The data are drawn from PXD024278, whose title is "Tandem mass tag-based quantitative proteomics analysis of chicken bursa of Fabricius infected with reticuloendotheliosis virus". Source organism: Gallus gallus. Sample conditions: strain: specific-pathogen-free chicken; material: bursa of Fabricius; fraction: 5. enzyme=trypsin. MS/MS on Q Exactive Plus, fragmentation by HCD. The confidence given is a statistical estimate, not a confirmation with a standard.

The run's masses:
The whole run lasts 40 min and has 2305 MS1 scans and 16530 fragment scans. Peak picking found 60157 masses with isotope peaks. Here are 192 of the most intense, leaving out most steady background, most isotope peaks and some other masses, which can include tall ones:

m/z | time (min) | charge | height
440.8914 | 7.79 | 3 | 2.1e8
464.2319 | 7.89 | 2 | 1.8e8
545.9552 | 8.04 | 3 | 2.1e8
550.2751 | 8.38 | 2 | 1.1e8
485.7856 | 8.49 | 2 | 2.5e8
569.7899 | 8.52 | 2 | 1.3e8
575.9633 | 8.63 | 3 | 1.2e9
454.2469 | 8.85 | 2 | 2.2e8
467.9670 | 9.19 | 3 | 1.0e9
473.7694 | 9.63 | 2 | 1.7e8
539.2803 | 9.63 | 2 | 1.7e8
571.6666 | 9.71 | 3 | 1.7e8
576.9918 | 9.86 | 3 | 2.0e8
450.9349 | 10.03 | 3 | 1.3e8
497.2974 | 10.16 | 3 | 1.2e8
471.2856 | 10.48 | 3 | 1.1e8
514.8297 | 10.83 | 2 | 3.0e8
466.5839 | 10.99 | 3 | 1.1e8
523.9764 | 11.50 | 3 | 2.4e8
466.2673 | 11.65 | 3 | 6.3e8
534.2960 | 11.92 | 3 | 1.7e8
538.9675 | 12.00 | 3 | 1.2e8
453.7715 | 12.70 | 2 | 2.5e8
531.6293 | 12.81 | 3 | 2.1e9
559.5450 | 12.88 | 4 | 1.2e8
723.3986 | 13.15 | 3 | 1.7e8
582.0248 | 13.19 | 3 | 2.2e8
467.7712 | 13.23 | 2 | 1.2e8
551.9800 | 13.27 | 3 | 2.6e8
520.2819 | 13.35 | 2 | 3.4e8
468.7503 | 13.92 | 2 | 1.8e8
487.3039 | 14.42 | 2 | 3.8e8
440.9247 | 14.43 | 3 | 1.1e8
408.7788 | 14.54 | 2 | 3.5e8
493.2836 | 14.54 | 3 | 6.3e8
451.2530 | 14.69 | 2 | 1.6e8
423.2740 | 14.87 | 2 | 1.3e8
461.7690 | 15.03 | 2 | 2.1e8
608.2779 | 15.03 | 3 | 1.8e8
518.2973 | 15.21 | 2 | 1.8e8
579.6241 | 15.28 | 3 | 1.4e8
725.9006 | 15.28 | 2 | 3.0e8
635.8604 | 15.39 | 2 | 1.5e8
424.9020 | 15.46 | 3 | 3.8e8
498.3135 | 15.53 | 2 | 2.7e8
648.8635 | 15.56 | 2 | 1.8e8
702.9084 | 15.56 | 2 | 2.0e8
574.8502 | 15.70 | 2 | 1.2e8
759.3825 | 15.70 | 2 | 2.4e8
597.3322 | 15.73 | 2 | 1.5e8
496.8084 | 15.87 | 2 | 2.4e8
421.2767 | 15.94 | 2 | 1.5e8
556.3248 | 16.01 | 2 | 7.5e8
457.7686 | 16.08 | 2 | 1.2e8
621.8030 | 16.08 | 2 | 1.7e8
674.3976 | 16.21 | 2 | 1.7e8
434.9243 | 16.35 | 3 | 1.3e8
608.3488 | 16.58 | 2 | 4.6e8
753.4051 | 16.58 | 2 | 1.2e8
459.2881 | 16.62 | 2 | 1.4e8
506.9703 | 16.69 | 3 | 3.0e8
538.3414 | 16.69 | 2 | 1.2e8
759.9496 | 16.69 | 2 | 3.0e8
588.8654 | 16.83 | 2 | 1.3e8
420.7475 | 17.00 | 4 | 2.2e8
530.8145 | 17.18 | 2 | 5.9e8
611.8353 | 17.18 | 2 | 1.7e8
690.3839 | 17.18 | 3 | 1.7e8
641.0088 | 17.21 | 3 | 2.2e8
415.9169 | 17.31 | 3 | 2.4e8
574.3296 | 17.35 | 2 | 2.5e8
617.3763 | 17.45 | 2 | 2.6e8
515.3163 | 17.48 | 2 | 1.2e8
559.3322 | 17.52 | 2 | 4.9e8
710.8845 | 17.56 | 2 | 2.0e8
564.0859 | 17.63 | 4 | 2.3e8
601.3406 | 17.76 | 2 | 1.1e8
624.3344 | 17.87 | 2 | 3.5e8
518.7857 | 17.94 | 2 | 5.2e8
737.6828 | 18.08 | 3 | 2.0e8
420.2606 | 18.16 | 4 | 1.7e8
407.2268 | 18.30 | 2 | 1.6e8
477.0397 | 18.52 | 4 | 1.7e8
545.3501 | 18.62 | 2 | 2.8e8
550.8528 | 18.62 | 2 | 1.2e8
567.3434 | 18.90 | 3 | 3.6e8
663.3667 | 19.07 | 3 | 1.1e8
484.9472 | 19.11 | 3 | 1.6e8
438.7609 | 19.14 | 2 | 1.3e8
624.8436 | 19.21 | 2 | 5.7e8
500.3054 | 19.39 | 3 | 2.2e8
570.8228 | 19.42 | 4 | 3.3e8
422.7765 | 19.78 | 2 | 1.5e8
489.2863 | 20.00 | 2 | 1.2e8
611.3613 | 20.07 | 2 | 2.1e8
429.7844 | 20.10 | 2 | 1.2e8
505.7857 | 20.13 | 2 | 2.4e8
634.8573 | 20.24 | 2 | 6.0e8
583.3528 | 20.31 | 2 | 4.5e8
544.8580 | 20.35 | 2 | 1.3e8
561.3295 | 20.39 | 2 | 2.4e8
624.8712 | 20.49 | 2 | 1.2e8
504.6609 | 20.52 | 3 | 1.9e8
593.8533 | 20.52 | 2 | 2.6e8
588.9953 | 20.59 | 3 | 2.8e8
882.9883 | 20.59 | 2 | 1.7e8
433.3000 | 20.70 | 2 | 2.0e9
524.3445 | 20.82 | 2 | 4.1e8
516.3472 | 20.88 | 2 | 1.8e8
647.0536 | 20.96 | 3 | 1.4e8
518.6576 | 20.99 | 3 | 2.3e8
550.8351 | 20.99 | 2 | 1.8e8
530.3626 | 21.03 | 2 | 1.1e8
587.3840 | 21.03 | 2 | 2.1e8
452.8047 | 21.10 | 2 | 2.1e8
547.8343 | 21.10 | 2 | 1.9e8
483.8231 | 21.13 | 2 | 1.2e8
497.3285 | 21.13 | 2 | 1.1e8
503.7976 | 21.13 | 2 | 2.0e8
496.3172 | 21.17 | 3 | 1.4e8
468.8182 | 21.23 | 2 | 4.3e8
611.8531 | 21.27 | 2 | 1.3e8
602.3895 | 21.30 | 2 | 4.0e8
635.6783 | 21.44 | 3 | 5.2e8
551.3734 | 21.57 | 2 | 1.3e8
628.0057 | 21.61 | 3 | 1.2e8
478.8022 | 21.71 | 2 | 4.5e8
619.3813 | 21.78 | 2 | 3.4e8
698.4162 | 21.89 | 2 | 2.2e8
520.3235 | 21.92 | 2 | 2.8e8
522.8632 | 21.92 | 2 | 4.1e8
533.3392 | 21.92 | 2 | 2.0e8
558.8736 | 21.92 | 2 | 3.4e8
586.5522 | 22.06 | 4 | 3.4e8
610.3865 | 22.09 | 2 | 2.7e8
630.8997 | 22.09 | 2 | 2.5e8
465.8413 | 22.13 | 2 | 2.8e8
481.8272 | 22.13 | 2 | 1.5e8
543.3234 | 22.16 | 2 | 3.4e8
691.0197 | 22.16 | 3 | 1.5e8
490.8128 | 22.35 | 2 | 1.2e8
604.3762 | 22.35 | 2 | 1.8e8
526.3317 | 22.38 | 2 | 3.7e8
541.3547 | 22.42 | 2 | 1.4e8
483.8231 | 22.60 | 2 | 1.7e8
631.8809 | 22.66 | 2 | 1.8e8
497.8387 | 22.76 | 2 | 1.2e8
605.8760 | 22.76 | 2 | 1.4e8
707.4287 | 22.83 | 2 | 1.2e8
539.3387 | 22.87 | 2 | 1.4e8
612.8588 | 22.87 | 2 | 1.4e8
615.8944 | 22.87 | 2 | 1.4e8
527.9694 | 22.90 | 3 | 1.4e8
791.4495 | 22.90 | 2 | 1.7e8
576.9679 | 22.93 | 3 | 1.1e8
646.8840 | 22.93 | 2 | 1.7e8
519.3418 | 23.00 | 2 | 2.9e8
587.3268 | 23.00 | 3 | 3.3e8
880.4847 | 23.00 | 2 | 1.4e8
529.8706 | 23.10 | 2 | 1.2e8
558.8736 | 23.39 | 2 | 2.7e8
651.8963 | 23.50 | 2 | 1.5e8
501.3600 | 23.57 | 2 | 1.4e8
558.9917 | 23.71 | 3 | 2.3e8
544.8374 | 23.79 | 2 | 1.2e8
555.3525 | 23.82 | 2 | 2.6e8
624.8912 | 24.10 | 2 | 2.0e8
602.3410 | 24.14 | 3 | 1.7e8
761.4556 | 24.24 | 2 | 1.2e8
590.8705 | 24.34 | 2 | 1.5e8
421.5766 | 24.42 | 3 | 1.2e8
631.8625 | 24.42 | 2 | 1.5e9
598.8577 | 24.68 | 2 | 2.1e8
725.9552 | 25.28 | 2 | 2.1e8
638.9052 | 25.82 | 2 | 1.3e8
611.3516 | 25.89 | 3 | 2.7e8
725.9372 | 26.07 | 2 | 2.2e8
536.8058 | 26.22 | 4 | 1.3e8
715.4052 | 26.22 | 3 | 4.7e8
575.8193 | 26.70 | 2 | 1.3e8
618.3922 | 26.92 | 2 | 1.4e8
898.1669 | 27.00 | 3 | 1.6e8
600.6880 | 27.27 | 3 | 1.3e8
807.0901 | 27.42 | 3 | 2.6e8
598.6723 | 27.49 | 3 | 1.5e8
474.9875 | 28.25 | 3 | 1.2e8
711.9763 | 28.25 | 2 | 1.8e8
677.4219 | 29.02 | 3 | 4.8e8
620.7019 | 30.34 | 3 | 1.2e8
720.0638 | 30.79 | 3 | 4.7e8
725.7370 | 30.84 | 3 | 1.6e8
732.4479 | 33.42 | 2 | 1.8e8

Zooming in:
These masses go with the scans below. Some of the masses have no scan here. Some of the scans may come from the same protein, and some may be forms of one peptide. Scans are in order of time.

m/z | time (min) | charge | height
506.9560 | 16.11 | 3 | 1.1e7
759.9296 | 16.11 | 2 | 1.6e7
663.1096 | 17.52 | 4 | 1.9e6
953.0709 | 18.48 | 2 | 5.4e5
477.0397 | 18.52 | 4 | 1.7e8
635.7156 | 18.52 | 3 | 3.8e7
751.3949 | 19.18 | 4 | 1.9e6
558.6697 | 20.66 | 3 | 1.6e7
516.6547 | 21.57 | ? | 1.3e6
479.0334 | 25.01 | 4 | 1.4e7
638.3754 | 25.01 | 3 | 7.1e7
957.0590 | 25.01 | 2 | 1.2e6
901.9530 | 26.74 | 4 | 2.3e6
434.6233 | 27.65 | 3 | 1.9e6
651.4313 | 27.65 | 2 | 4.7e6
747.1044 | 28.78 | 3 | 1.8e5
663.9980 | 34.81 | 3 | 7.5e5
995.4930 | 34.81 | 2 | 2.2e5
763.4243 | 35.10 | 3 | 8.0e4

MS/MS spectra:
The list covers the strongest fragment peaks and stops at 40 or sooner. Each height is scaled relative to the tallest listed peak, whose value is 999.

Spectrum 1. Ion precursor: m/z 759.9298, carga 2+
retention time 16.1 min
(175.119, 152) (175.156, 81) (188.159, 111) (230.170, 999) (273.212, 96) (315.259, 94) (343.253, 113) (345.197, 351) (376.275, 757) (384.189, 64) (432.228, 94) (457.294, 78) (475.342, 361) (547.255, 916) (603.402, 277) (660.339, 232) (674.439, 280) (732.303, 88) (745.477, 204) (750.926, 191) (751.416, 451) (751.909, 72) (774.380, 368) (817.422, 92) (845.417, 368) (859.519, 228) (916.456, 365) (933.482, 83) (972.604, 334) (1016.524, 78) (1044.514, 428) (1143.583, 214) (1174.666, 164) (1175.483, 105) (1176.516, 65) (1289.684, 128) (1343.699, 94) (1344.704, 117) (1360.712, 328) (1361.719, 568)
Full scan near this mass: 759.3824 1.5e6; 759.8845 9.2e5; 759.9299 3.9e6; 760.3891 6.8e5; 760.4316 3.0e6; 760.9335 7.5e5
Interpretation: (tmt)-DSDLNAAQVK(tmt), probability 0.99
Peak labels: y1 at 376.275; y2 at 475.342; y3 at 603.402; y4 at 674.439; y5 at 745.477; y6 at 859.519; y7 at 972.604; y9 at 1174.666; b1 at 345.197; b2 at 432.228; b3 at 547.255; b4 at 660.339; b5 at 774.380; b6 at 845.417; b7 at 916.456; b8 at 1044.514; b9 at 1143.583; a6 at 817.422; a8 at 1016.524; parent-H2O++ at 750.926; parent-NH3++ at 751.416; whole tag at 230.170

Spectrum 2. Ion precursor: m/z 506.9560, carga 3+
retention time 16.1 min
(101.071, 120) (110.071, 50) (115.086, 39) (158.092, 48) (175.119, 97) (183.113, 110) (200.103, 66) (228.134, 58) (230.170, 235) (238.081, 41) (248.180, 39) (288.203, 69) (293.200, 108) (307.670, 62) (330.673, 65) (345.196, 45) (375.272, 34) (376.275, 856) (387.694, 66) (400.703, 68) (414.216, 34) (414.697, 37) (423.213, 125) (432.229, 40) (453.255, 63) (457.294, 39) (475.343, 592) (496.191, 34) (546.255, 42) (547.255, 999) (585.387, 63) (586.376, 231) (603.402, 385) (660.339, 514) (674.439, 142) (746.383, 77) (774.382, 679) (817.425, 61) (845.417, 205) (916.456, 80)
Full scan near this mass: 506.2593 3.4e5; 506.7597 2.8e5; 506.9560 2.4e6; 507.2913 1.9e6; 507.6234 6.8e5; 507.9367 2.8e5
Same neutral mass as scan 1, at another charge and at about the same time. The peaks in common include scan 1's b4, b5, b6, b7, y1, y2, y3 and y4.
Interpretation: (tmt)-DSDLNAAQVK(tmt), probability 0.99
Peak labels: y1 at 376.275; y2 at 475.343; y3 at 603.402; y4 at 674.439; b1 at 345.196; b2 at 432.229; b3 at 547.255; b4 at 660.339; b5 at 774.382; b6 at 845.417; b7 at 916.456; y3-H2O at 585.387; y3-NH3 at 586.376; b2-H2O at 414.216; a5 at 746.383; a6 at 817.425; AQ internal at 200.103; LN internal at 228.134; imm(Q) at 101.071; whole tag at 230.170

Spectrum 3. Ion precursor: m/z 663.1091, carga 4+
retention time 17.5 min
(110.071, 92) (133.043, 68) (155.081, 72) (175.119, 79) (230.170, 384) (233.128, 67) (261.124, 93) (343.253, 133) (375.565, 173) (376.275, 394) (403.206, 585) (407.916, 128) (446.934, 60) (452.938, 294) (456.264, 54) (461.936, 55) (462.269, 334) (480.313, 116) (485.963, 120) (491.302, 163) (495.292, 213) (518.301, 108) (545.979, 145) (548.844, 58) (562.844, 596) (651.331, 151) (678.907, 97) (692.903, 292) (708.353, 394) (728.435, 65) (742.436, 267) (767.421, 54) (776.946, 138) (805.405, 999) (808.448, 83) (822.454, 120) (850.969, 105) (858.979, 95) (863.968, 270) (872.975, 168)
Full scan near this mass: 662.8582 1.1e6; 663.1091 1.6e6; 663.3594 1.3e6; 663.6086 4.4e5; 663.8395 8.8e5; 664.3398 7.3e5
Interpretation: (tmt)-IHTGEK(tmt)PYVC(cam)TVPGC(cam)DK(tmt) selected as M+1, probability 0.99
Peak labels: y1 at 376.275; y2 at 491.302; y3 at 651.331; y4 at 708.353; y5 at 805.405; y5++ at 403.206; b1 at 343.253; b2 at 480.313; b5 at 767.421; b6++ at 562.844; b6+++ at 375.565; b7+++ at 407.916; b8++ at 692.903; b8+++ at 462.269; b9++ at 742.436; b9+++ at 495.292; b10++ at 822.454; b11++ at 872.975; b11-H2O++ at 863.968; PG internal at 155.081; PY-CO internal at 233.128; PY internal at 261.124; imm(H) at 110.071; imm(C(cam)) at 133.043; whole tag at 230.170

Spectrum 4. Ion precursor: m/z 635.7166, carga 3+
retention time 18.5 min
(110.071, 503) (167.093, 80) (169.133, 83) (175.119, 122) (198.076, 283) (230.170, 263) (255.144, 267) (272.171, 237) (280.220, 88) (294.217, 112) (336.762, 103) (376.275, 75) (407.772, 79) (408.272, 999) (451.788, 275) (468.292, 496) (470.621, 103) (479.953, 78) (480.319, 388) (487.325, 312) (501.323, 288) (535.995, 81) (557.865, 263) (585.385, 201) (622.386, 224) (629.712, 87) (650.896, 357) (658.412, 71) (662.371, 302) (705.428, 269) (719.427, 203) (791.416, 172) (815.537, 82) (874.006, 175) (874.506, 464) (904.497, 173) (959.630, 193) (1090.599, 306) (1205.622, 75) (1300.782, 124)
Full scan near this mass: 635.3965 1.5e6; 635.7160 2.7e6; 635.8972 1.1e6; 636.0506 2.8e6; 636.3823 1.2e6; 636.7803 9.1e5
Interpretation: (tmt)-K(tmt)IDSVLEGHPVPR, probability 0.99
Peak labels: y1 at 175.119; y2 at 272.171; y4 at 468.292; y6 at 662.371; y7 at 791.416; y8 at 904.497; y10 at 1090.599; y11 at 1205.622; b1++ at 294.217; b3 at 815.537; b3++ at 408.272; b4++ at 451.788; b5++ at 501.323; b6++ at 557.865; b7++ at 622.386; b8 at 1300.782; b8++ at 650.896; b9++ at 719.427; y2-NH3 at 255.144; parent-H2O+++ at 629.712; imm(H) at 110.071; whole tag at 230.170

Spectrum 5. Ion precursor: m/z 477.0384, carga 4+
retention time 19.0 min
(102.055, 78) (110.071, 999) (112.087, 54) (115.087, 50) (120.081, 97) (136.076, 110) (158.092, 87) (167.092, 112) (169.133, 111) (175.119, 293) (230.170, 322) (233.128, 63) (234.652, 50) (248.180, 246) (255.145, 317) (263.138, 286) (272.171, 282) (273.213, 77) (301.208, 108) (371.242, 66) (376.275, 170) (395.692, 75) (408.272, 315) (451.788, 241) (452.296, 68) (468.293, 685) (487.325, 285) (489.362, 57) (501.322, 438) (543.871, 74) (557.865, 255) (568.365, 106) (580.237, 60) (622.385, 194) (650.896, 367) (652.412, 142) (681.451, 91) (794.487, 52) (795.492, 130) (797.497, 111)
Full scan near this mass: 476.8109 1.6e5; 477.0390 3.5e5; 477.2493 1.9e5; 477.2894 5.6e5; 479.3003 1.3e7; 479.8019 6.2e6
The same neutral mass as scan 4, at another charge. Recurring here: that scan's b4++, b5++, b6++, b7++, b8++, y1, y2 and y4.
Interpretation: (tmt)-K(tmt)IDSVLEGHPVPR, probability 0.99
Peak labels: y1 at 175.119; y2 at 272.171; y3 at 371.242; y4 at 468.293; y4++ at 234.652; b3++ at 408.272; b4++ at 451.788; b5++ at 501.322; b6++ at 557.865; b7++ at 622.385; b8++ at 650.896; y1-NH3 at 158.092; y2-NH3 at 255.145; imm(E) at 102.055; imm(H) at 110.071; imm(R-NH3) at 112.087; whole tag at 230.170

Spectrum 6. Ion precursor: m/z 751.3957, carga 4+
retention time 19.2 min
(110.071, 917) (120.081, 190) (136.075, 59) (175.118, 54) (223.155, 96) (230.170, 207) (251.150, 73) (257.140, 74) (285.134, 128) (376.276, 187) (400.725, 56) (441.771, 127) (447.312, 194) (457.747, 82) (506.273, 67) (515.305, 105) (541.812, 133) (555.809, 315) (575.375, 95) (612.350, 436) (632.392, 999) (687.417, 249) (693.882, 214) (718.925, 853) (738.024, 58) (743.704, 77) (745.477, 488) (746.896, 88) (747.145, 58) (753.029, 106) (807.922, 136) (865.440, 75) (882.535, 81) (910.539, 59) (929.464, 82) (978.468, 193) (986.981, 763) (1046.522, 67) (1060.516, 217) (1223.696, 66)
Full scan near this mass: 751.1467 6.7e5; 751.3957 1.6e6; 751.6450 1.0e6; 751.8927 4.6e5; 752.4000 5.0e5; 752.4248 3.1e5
Interpretation: (tmt)-TSRPENPVIYNNNEDFHIGQAK(tmt) selected as M+1, probability 0.99
Peak labels: y1 at 376.276; y2 at 447.312; y3 at 575.375; y4 at 632.392; y5 at 745.477; y6 at 882.535; y6++ at 441.771; y7++ at 515.305; b5++ at 400.725; b6++ at 457.747; b7++ at 506.273; b8++ at 555.809; b9 at 1223.696; b9++ at 612.350; b10++ at 693.882; b12++ at 807.922; b14++ at 929.464; b15++ at 986.981; b16++ at 1060.516; b17+++ at 753.029; b15-NH3++ at 978.468; HI-CO internal at 223.155; HI internal at 251.150; FH-CO internal at 257.140; FH internal at 285.134; imm(H) at 110.071; imm(F) at 120.081; imm(Y) at 136.075; whole tag at 230.170

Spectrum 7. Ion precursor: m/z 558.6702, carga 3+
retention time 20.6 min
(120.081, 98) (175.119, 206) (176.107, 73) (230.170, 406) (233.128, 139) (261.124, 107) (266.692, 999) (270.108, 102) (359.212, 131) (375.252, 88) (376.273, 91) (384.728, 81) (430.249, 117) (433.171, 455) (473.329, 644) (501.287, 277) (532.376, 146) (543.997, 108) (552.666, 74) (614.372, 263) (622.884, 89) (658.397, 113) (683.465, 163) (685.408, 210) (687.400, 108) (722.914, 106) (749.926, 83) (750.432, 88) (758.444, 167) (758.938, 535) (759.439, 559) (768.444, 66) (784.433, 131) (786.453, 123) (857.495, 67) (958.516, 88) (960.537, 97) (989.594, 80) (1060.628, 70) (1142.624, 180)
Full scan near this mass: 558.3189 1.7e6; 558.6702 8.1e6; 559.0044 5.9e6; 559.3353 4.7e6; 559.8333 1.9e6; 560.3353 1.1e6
Interpretation: (tmt)-EAALATALGDK(tmt)R, probability 0.99
Peak labels: y1 at 175.119; y2 at 532.376; y2++ at 266.692; y7 at 989.594; y8 at 1060.628; y10++ at 622.884; y11++ at 658.397; b1 at 359.212; b2 at 430.249; b3 at 501.287; b4 at 614.372; b5 at 685.408; b6 at 786.453; b7 at 857.495; b10 at 1142.624; y4-NH3 at 687.400; b6-H2O at 768.444; parent-H2O+++ at 552.666; whole tag at 230.170

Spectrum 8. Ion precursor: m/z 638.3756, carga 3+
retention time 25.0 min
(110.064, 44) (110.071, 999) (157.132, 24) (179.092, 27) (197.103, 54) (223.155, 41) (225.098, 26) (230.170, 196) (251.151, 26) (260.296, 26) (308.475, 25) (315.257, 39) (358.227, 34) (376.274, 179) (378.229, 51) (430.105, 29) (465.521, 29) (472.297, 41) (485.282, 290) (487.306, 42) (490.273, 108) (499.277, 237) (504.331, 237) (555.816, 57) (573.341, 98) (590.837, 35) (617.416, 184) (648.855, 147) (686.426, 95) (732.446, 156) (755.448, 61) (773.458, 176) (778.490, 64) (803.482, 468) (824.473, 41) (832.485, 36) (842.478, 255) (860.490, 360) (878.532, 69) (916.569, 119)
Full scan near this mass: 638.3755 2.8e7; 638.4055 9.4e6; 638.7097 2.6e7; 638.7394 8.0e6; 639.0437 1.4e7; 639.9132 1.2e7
Interpretation: (tmt)-IETLSSHIADIQK(tmt), probability 0.99
Peak labels: y1 at 376.274; y2 at 504.331; y3 at 617.416; y4 at 732.446; y5 at 803.482; y6 at 916.569; b2 at 472.297; b3 at 573.341; b4 at 686.426; b5 at 773.458; b6 at 860.490; b7++ at 499.277; b8++ at 555.816; b10++ at 648.855; y2-NH3 at 487.306; b5-H2O at 755.448; b6-H2O at 842.478; b7-H2O++ at 490.273; a1 at 315.257; SH-CO internal at 197.103; HI-CO internal at 223.155; SH internal at 225.098; HI internal at 251.151; imm(H) at 110.071; whole tag at 230.170

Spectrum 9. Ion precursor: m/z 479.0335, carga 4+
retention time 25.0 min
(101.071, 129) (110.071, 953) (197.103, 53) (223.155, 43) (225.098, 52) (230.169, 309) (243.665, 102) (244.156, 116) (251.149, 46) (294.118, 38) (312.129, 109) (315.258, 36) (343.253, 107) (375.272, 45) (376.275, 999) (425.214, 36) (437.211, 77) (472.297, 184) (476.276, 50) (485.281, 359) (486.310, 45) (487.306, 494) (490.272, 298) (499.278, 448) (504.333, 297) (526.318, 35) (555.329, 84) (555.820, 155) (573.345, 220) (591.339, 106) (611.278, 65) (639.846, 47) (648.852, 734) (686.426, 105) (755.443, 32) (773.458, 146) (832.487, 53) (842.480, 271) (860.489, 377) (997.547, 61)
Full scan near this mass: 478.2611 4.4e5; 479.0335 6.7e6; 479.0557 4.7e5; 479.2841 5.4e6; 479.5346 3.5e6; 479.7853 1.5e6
Same neutral mass as scan 8, at another charge and at about the same time. Shared peaks include that scan's b4, b5, b6, b7++, b8++, b10++, y1 and y2.
Interpretation: (tmt)-IETLSSHIADIQK(tmt), probability 0.99
Peak labels: y1 at 376.275; y2 at 504.333; b1 at 343.253; b2 at 472.297; b3 at 573.345; b4 at 686.426; b5 at 773.458; b6 at 860.489; b7 at 997.547; b7++ at 499.278; b8++ at 555.820; b9++ at 591.339; b10++ at 648.852; y2-NH3 at 487.306; y2-NH3++ at 244.156; b3-H2O at 555.329; b5-H2O at 755.443; b6-H2O at 842.480; b7-H2O++ at 490.272; b10-H2O++ at 639.846; a1 at 315.258; SH-CO internal at 197.103; HI-CO internal at 223.155; SH internal at 225.098; HI internal at 251.149; SSH-H2O internal at 294.118; SSH internal at 312.129; LSSH internal at 425.214; HIAD internal at 437.211; imm(Q) at 101.071; imm(H) at 110.071; whole tag at 230.169

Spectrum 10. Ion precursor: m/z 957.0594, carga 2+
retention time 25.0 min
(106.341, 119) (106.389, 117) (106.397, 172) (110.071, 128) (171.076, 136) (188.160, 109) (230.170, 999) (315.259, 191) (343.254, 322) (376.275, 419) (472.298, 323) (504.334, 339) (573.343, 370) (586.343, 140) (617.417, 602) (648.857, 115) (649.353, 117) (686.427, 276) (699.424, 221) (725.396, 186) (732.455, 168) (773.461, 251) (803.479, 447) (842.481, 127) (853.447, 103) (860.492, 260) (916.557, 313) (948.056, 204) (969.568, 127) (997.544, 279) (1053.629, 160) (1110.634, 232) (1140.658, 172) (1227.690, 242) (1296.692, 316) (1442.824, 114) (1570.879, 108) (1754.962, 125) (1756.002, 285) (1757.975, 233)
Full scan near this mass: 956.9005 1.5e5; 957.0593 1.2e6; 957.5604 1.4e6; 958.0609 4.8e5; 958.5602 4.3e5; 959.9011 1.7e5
Same neutral mass as scan 9, in a different charge state and at about the same time. Shared peaks include scan 9's b3, b4, b5, b6, b7, b10++, y1 and y2.
Interpretation: (tmt)-IETLSSHIADIQK(tmt), probability 0.99
Peak labels: y1 at 376.275; y2 at 504.334; y3 at 617.417; y5 at 803.479; y6 at 916.557; y7 at 1053.629; y8 at 1140.658; y9 at 1227.690; y12 at 1570.879; b1 at 343.254; b2 at 472.298; b3 at 573.343; b4 at 686.427; b5 at 773.461; b6 at 860.492; b7 at 997.544; b8 at 1110.634; b10 at 1296.692; b10++ at 648.857; b6-H2O at 842.481; a1 at 315.259; parent-H2O++ at 948.056; imm(H) at 110.071; whole tag at 230.170; b10++ isotope at 649.353

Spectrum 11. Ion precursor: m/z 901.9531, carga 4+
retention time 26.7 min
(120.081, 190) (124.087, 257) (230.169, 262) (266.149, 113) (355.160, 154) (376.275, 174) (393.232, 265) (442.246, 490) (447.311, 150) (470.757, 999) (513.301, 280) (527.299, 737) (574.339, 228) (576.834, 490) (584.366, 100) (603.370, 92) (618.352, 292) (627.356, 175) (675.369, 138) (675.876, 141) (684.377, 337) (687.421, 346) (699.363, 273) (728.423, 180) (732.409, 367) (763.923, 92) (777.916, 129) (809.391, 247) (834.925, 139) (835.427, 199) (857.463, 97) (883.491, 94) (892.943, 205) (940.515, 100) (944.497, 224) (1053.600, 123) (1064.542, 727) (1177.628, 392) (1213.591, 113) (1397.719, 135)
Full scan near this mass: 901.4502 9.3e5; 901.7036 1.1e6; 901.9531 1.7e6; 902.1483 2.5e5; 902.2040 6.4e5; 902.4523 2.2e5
Interpretation: (tmt)-GSSLLFDDLPPASSSDAASSAPEQVSEGSHAK(tmt) selected as M+2, probability 0.90
Peak labels: y1 at 376.275; y2 at 447.311; y3 at 584.366; y5 at 728.423; y6 at 857.463; y7 at 944.497; y11 at 1397.719; y11++ at 699.363; y16++ at 892.943; y23++ at 1213.591; y23+++ at 809.391; b4 at 574.339; b5 at 687.421; b8 at 1064.542; b9 at 1177.628; PPA internal at 266.149; PEQ internal at 355.160; imm(F) at 120.081; whole tag at 230.169

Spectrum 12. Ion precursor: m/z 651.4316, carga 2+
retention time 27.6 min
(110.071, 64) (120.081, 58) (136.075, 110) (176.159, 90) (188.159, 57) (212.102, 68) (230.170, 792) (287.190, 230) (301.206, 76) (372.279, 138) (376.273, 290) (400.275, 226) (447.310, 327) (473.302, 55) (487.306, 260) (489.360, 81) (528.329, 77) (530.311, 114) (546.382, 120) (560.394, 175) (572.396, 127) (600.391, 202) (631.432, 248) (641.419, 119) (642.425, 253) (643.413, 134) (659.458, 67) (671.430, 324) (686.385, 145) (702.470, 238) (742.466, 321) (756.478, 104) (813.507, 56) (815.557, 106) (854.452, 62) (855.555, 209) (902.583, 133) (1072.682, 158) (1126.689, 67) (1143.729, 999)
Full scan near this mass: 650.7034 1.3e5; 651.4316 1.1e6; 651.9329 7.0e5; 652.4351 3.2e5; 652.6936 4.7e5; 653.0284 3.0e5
Interpretation: (tmt)-GSVGILGLK(tmt), probability 0.99
Peak labels: y1 at 376.273; y2 at 489.360; y3 at 546.382; y4 at 659.458; b1 at 287.190; b4 at 530.311; b6 at 756.478; b7 at 813.507; parent-H2O++ at 642.425; whole tag at 230.170

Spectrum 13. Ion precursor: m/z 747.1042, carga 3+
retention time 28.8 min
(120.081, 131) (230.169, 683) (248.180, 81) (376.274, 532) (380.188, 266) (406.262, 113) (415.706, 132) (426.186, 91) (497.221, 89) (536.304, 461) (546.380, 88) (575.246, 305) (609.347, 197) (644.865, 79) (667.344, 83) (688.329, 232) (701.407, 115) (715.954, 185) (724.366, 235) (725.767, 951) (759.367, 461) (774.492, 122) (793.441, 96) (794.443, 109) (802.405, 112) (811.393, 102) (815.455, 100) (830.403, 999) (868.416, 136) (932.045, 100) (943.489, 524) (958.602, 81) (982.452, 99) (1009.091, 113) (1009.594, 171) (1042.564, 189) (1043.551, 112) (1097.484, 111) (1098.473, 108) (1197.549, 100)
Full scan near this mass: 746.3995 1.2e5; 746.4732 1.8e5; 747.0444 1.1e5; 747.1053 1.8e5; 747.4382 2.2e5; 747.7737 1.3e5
Interpretation: (tmt)-M(ox)FGIDK(tmt)DAIVQ(deam)AVK(tmt), probability 0.65
Peak labels: y1 at 376.274; y3 at 546.380; y5 at 774.492; y7 at 958.602; y9++ at 715.954; y13++ at 932.045; parent-CH4SO+++ at 725.767; imm(F) at 120.081; whole tag at 230.169

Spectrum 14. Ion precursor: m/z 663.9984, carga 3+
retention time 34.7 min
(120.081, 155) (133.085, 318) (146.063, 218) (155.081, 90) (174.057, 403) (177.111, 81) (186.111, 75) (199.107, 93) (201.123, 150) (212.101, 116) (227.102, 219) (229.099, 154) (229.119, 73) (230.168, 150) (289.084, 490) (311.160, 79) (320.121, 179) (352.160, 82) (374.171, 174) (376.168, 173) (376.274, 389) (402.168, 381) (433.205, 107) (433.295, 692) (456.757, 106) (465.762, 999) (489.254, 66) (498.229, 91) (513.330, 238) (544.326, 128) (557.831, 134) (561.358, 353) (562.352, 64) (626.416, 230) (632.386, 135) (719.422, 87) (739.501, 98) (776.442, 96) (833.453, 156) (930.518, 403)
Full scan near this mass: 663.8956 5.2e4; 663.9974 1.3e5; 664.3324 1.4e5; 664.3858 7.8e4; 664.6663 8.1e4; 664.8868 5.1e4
Interpretation: (ac)-MDLFGDLPEPGGSAQGK(tmt), probability 0.99
Peak labels: y1 at 376.274; y2 at 433.295; y3 at 561.358; y4 at 632.386; y5 at 719.422; y6 at 776.442; y8 at 930.518; y8++ at 465.762; b1 at 174.057; b2 at 289.084; b3 at 402.168; y3-NH3 at 544.326; y8-H2O++ at 456.757; a1 at 146.063; a3 at 374.171; PG internal at 155.081; PE-CO internal at 199.107; DL-CO internal at 201.123; PGG internal at 212.101; PE internal at 227.102; DL internal at 229.119; FGD internal at 320.121; DLFG internal at 433.205; PGGSAQ internal at 498.229; imm(F) at 120.081; whole tag at 230.168

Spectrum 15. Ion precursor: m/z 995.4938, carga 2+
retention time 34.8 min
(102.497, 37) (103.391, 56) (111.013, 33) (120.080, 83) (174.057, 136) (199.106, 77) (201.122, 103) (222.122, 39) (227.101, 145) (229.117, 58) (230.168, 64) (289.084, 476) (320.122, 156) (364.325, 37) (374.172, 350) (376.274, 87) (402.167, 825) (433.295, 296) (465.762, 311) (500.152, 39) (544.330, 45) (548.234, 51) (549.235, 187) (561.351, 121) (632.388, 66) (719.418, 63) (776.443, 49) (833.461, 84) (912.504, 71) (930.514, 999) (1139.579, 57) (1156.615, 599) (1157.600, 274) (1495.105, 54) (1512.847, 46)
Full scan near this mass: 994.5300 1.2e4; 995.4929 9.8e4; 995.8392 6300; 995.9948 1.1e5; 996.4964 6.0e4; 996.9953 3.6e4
The same neutral mass as scan 14, at another charge and at about the same time. Shared peaks include scan 14's y1, y2, y3, y4, y5, y6, y8 and y8++.
Interpretation: (ac)-MDLFGDLPEPGGSAQGK(tmt), probability 0.99
Peak labels: y1 at 376.274; y2 at 433.295; y3 at 561.351; y4 at 632.388; y5 at 719.418; y6 at 776.443; y7 at 833.461; y8 at 930.514; y8++ at 465.762; y10 at 1156.615; b1 at 174.057; b2 at 289.084; b3 at 402.167; b4 at 549.235; y3-NH3 at 544.330; y8-H2O at 912.504; y10-NH3 at 1139.579; a3 at 374.172; PE-CO internal at 199.106; DL-CO internal at 201.122; PE internal at 227.101; DL internal at 229.117; FGD internal at 320.122; imm(F) at 120.080; whole tag at 230.168

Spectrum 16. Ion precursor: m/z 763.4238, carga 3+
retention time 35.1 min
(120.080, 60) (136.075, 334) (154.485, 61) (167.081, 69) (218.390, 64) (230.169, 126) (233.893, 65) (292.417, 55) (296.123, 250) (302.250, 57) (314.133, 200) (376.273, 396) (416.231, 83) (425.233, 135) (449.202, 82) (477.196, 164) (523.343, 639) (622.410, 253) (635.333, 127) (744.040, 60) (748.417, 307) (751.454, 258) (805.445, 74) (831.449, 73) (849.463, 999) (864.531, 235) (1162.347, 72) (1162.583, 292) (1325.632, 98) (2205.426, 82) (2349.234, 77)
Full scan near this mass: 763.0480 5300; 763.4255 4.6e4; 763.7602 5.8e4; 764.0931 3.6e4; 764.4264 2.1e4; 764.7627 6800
Interpretation: (tmt)-AYGNITPSEYVLEVFK(tmt), probability 0.99
Peak labels: y1 at 376.273; y2 at 523.343; y3 at 622.410; y4 at 751.454; y5 at 864.531; b4 at 635.333; b5 at 748.417; b6 at 849.463; b9 at 1162.583; b10 at 1325.632; b6-H2O at 831.449; PSE-H2O internal at 296.123; PSE internal at 314.133; PSEY internal at 477.196; imm(F) at 120.080; imm(Y) at 136.075; whole tag at 230.169

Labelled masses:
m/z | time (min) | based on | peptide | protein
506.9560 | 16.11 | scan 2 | (tmt)-DSDLNAAQVK(tmt) | LMNB1
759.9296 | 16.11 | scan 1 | (tmt)-DSDLNAAQVK(tmt) | LMNB1
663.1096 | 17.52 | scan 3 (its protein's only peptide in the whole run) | (tmt)-IHTGEK(tmt)PYVC(cam)TVPGC(cam)DK(tmt) selected as M+1 | ZNF143 (rests on one peptide)
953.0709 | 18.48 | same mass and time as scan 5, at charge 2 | (tmt)-K(tmt)IDSVLEGHPVPR | TKT
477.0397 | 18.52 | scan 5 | (tmt)-K(tmt)IDSVLEGHPVPR | TKT
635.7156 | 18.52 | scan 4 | (tmt)-K(tmt)IDSVLEGHPVPR | TKT
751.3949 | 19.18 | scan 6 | (tmt)-TSRPENPVIYNNNEDFHIGQAK(tmt) selected as M+1 | TKT
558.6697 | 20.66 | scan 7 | (tmt)-EAALATALGDK(tmt)R | LMNB1
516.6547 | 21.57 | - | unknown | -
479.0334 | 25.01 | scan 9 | (tmt)-IETLSSHIADIQK(tmt) | LMNB1
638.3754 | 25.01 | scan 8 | (tmt)-IETLSSHIADIQK(tmt) | LMNB1
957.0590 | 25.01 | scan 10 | (tmt)-IETLSSHIADIQK(tmt) | LMNB1
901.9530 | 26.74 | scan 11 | (tmt)-GSSLLFDDLPPASSSDAASSAPEQVSEGSHAK(tmt) selected as M+2 | ILKAP
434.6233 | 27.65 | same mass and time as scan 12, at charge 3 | (tmt)-GSVGILGLK(tmt) | ILKAP
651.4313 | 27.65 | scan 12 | (tmt)-GSVGILGLK(tmt) | ILKAP
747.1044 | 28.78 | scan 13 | (tmt)-M(ox)FGIDK(tmt)DAIVQ(deam)AVK(tmt) (uncertain) | TKT, if the peptide is right
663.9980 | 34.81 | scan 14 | (ac)-MDLFGDLPEPGGSAQGK(tmt) | ILKAP
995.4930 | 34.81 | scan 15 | (ac)-MDLFGDLPEPGGSAQGK(tmt) | ILKAP
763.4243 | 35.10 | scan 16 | (tmt)-AYGNITPSEYVLEVFK(tmt) | WDR3

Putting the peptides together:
- Scans 1, 2, 7, 8, 9 and 10: 3 peptides of Lamin-B1 (LMNB1, P14731). These scans cover residues 124-133, 145-156 and 299-311 of its 584 residues.
- Scans 4, 5 and 6: 2 peptides of Transketolase (TKT, F1P1A5). These scans cover residues 102-114 and 472-493 of its 627 residues. Scan 13 may belong here too.
- Scans 11, 12, 14 and 15: 3 peptides of Integrin-linked kinase-associated serine/threonine phosphatase 2C (ILKAP, E1BYA9). These scans cover residues 1-17, 40-71 and 97-105 of its 389 residues.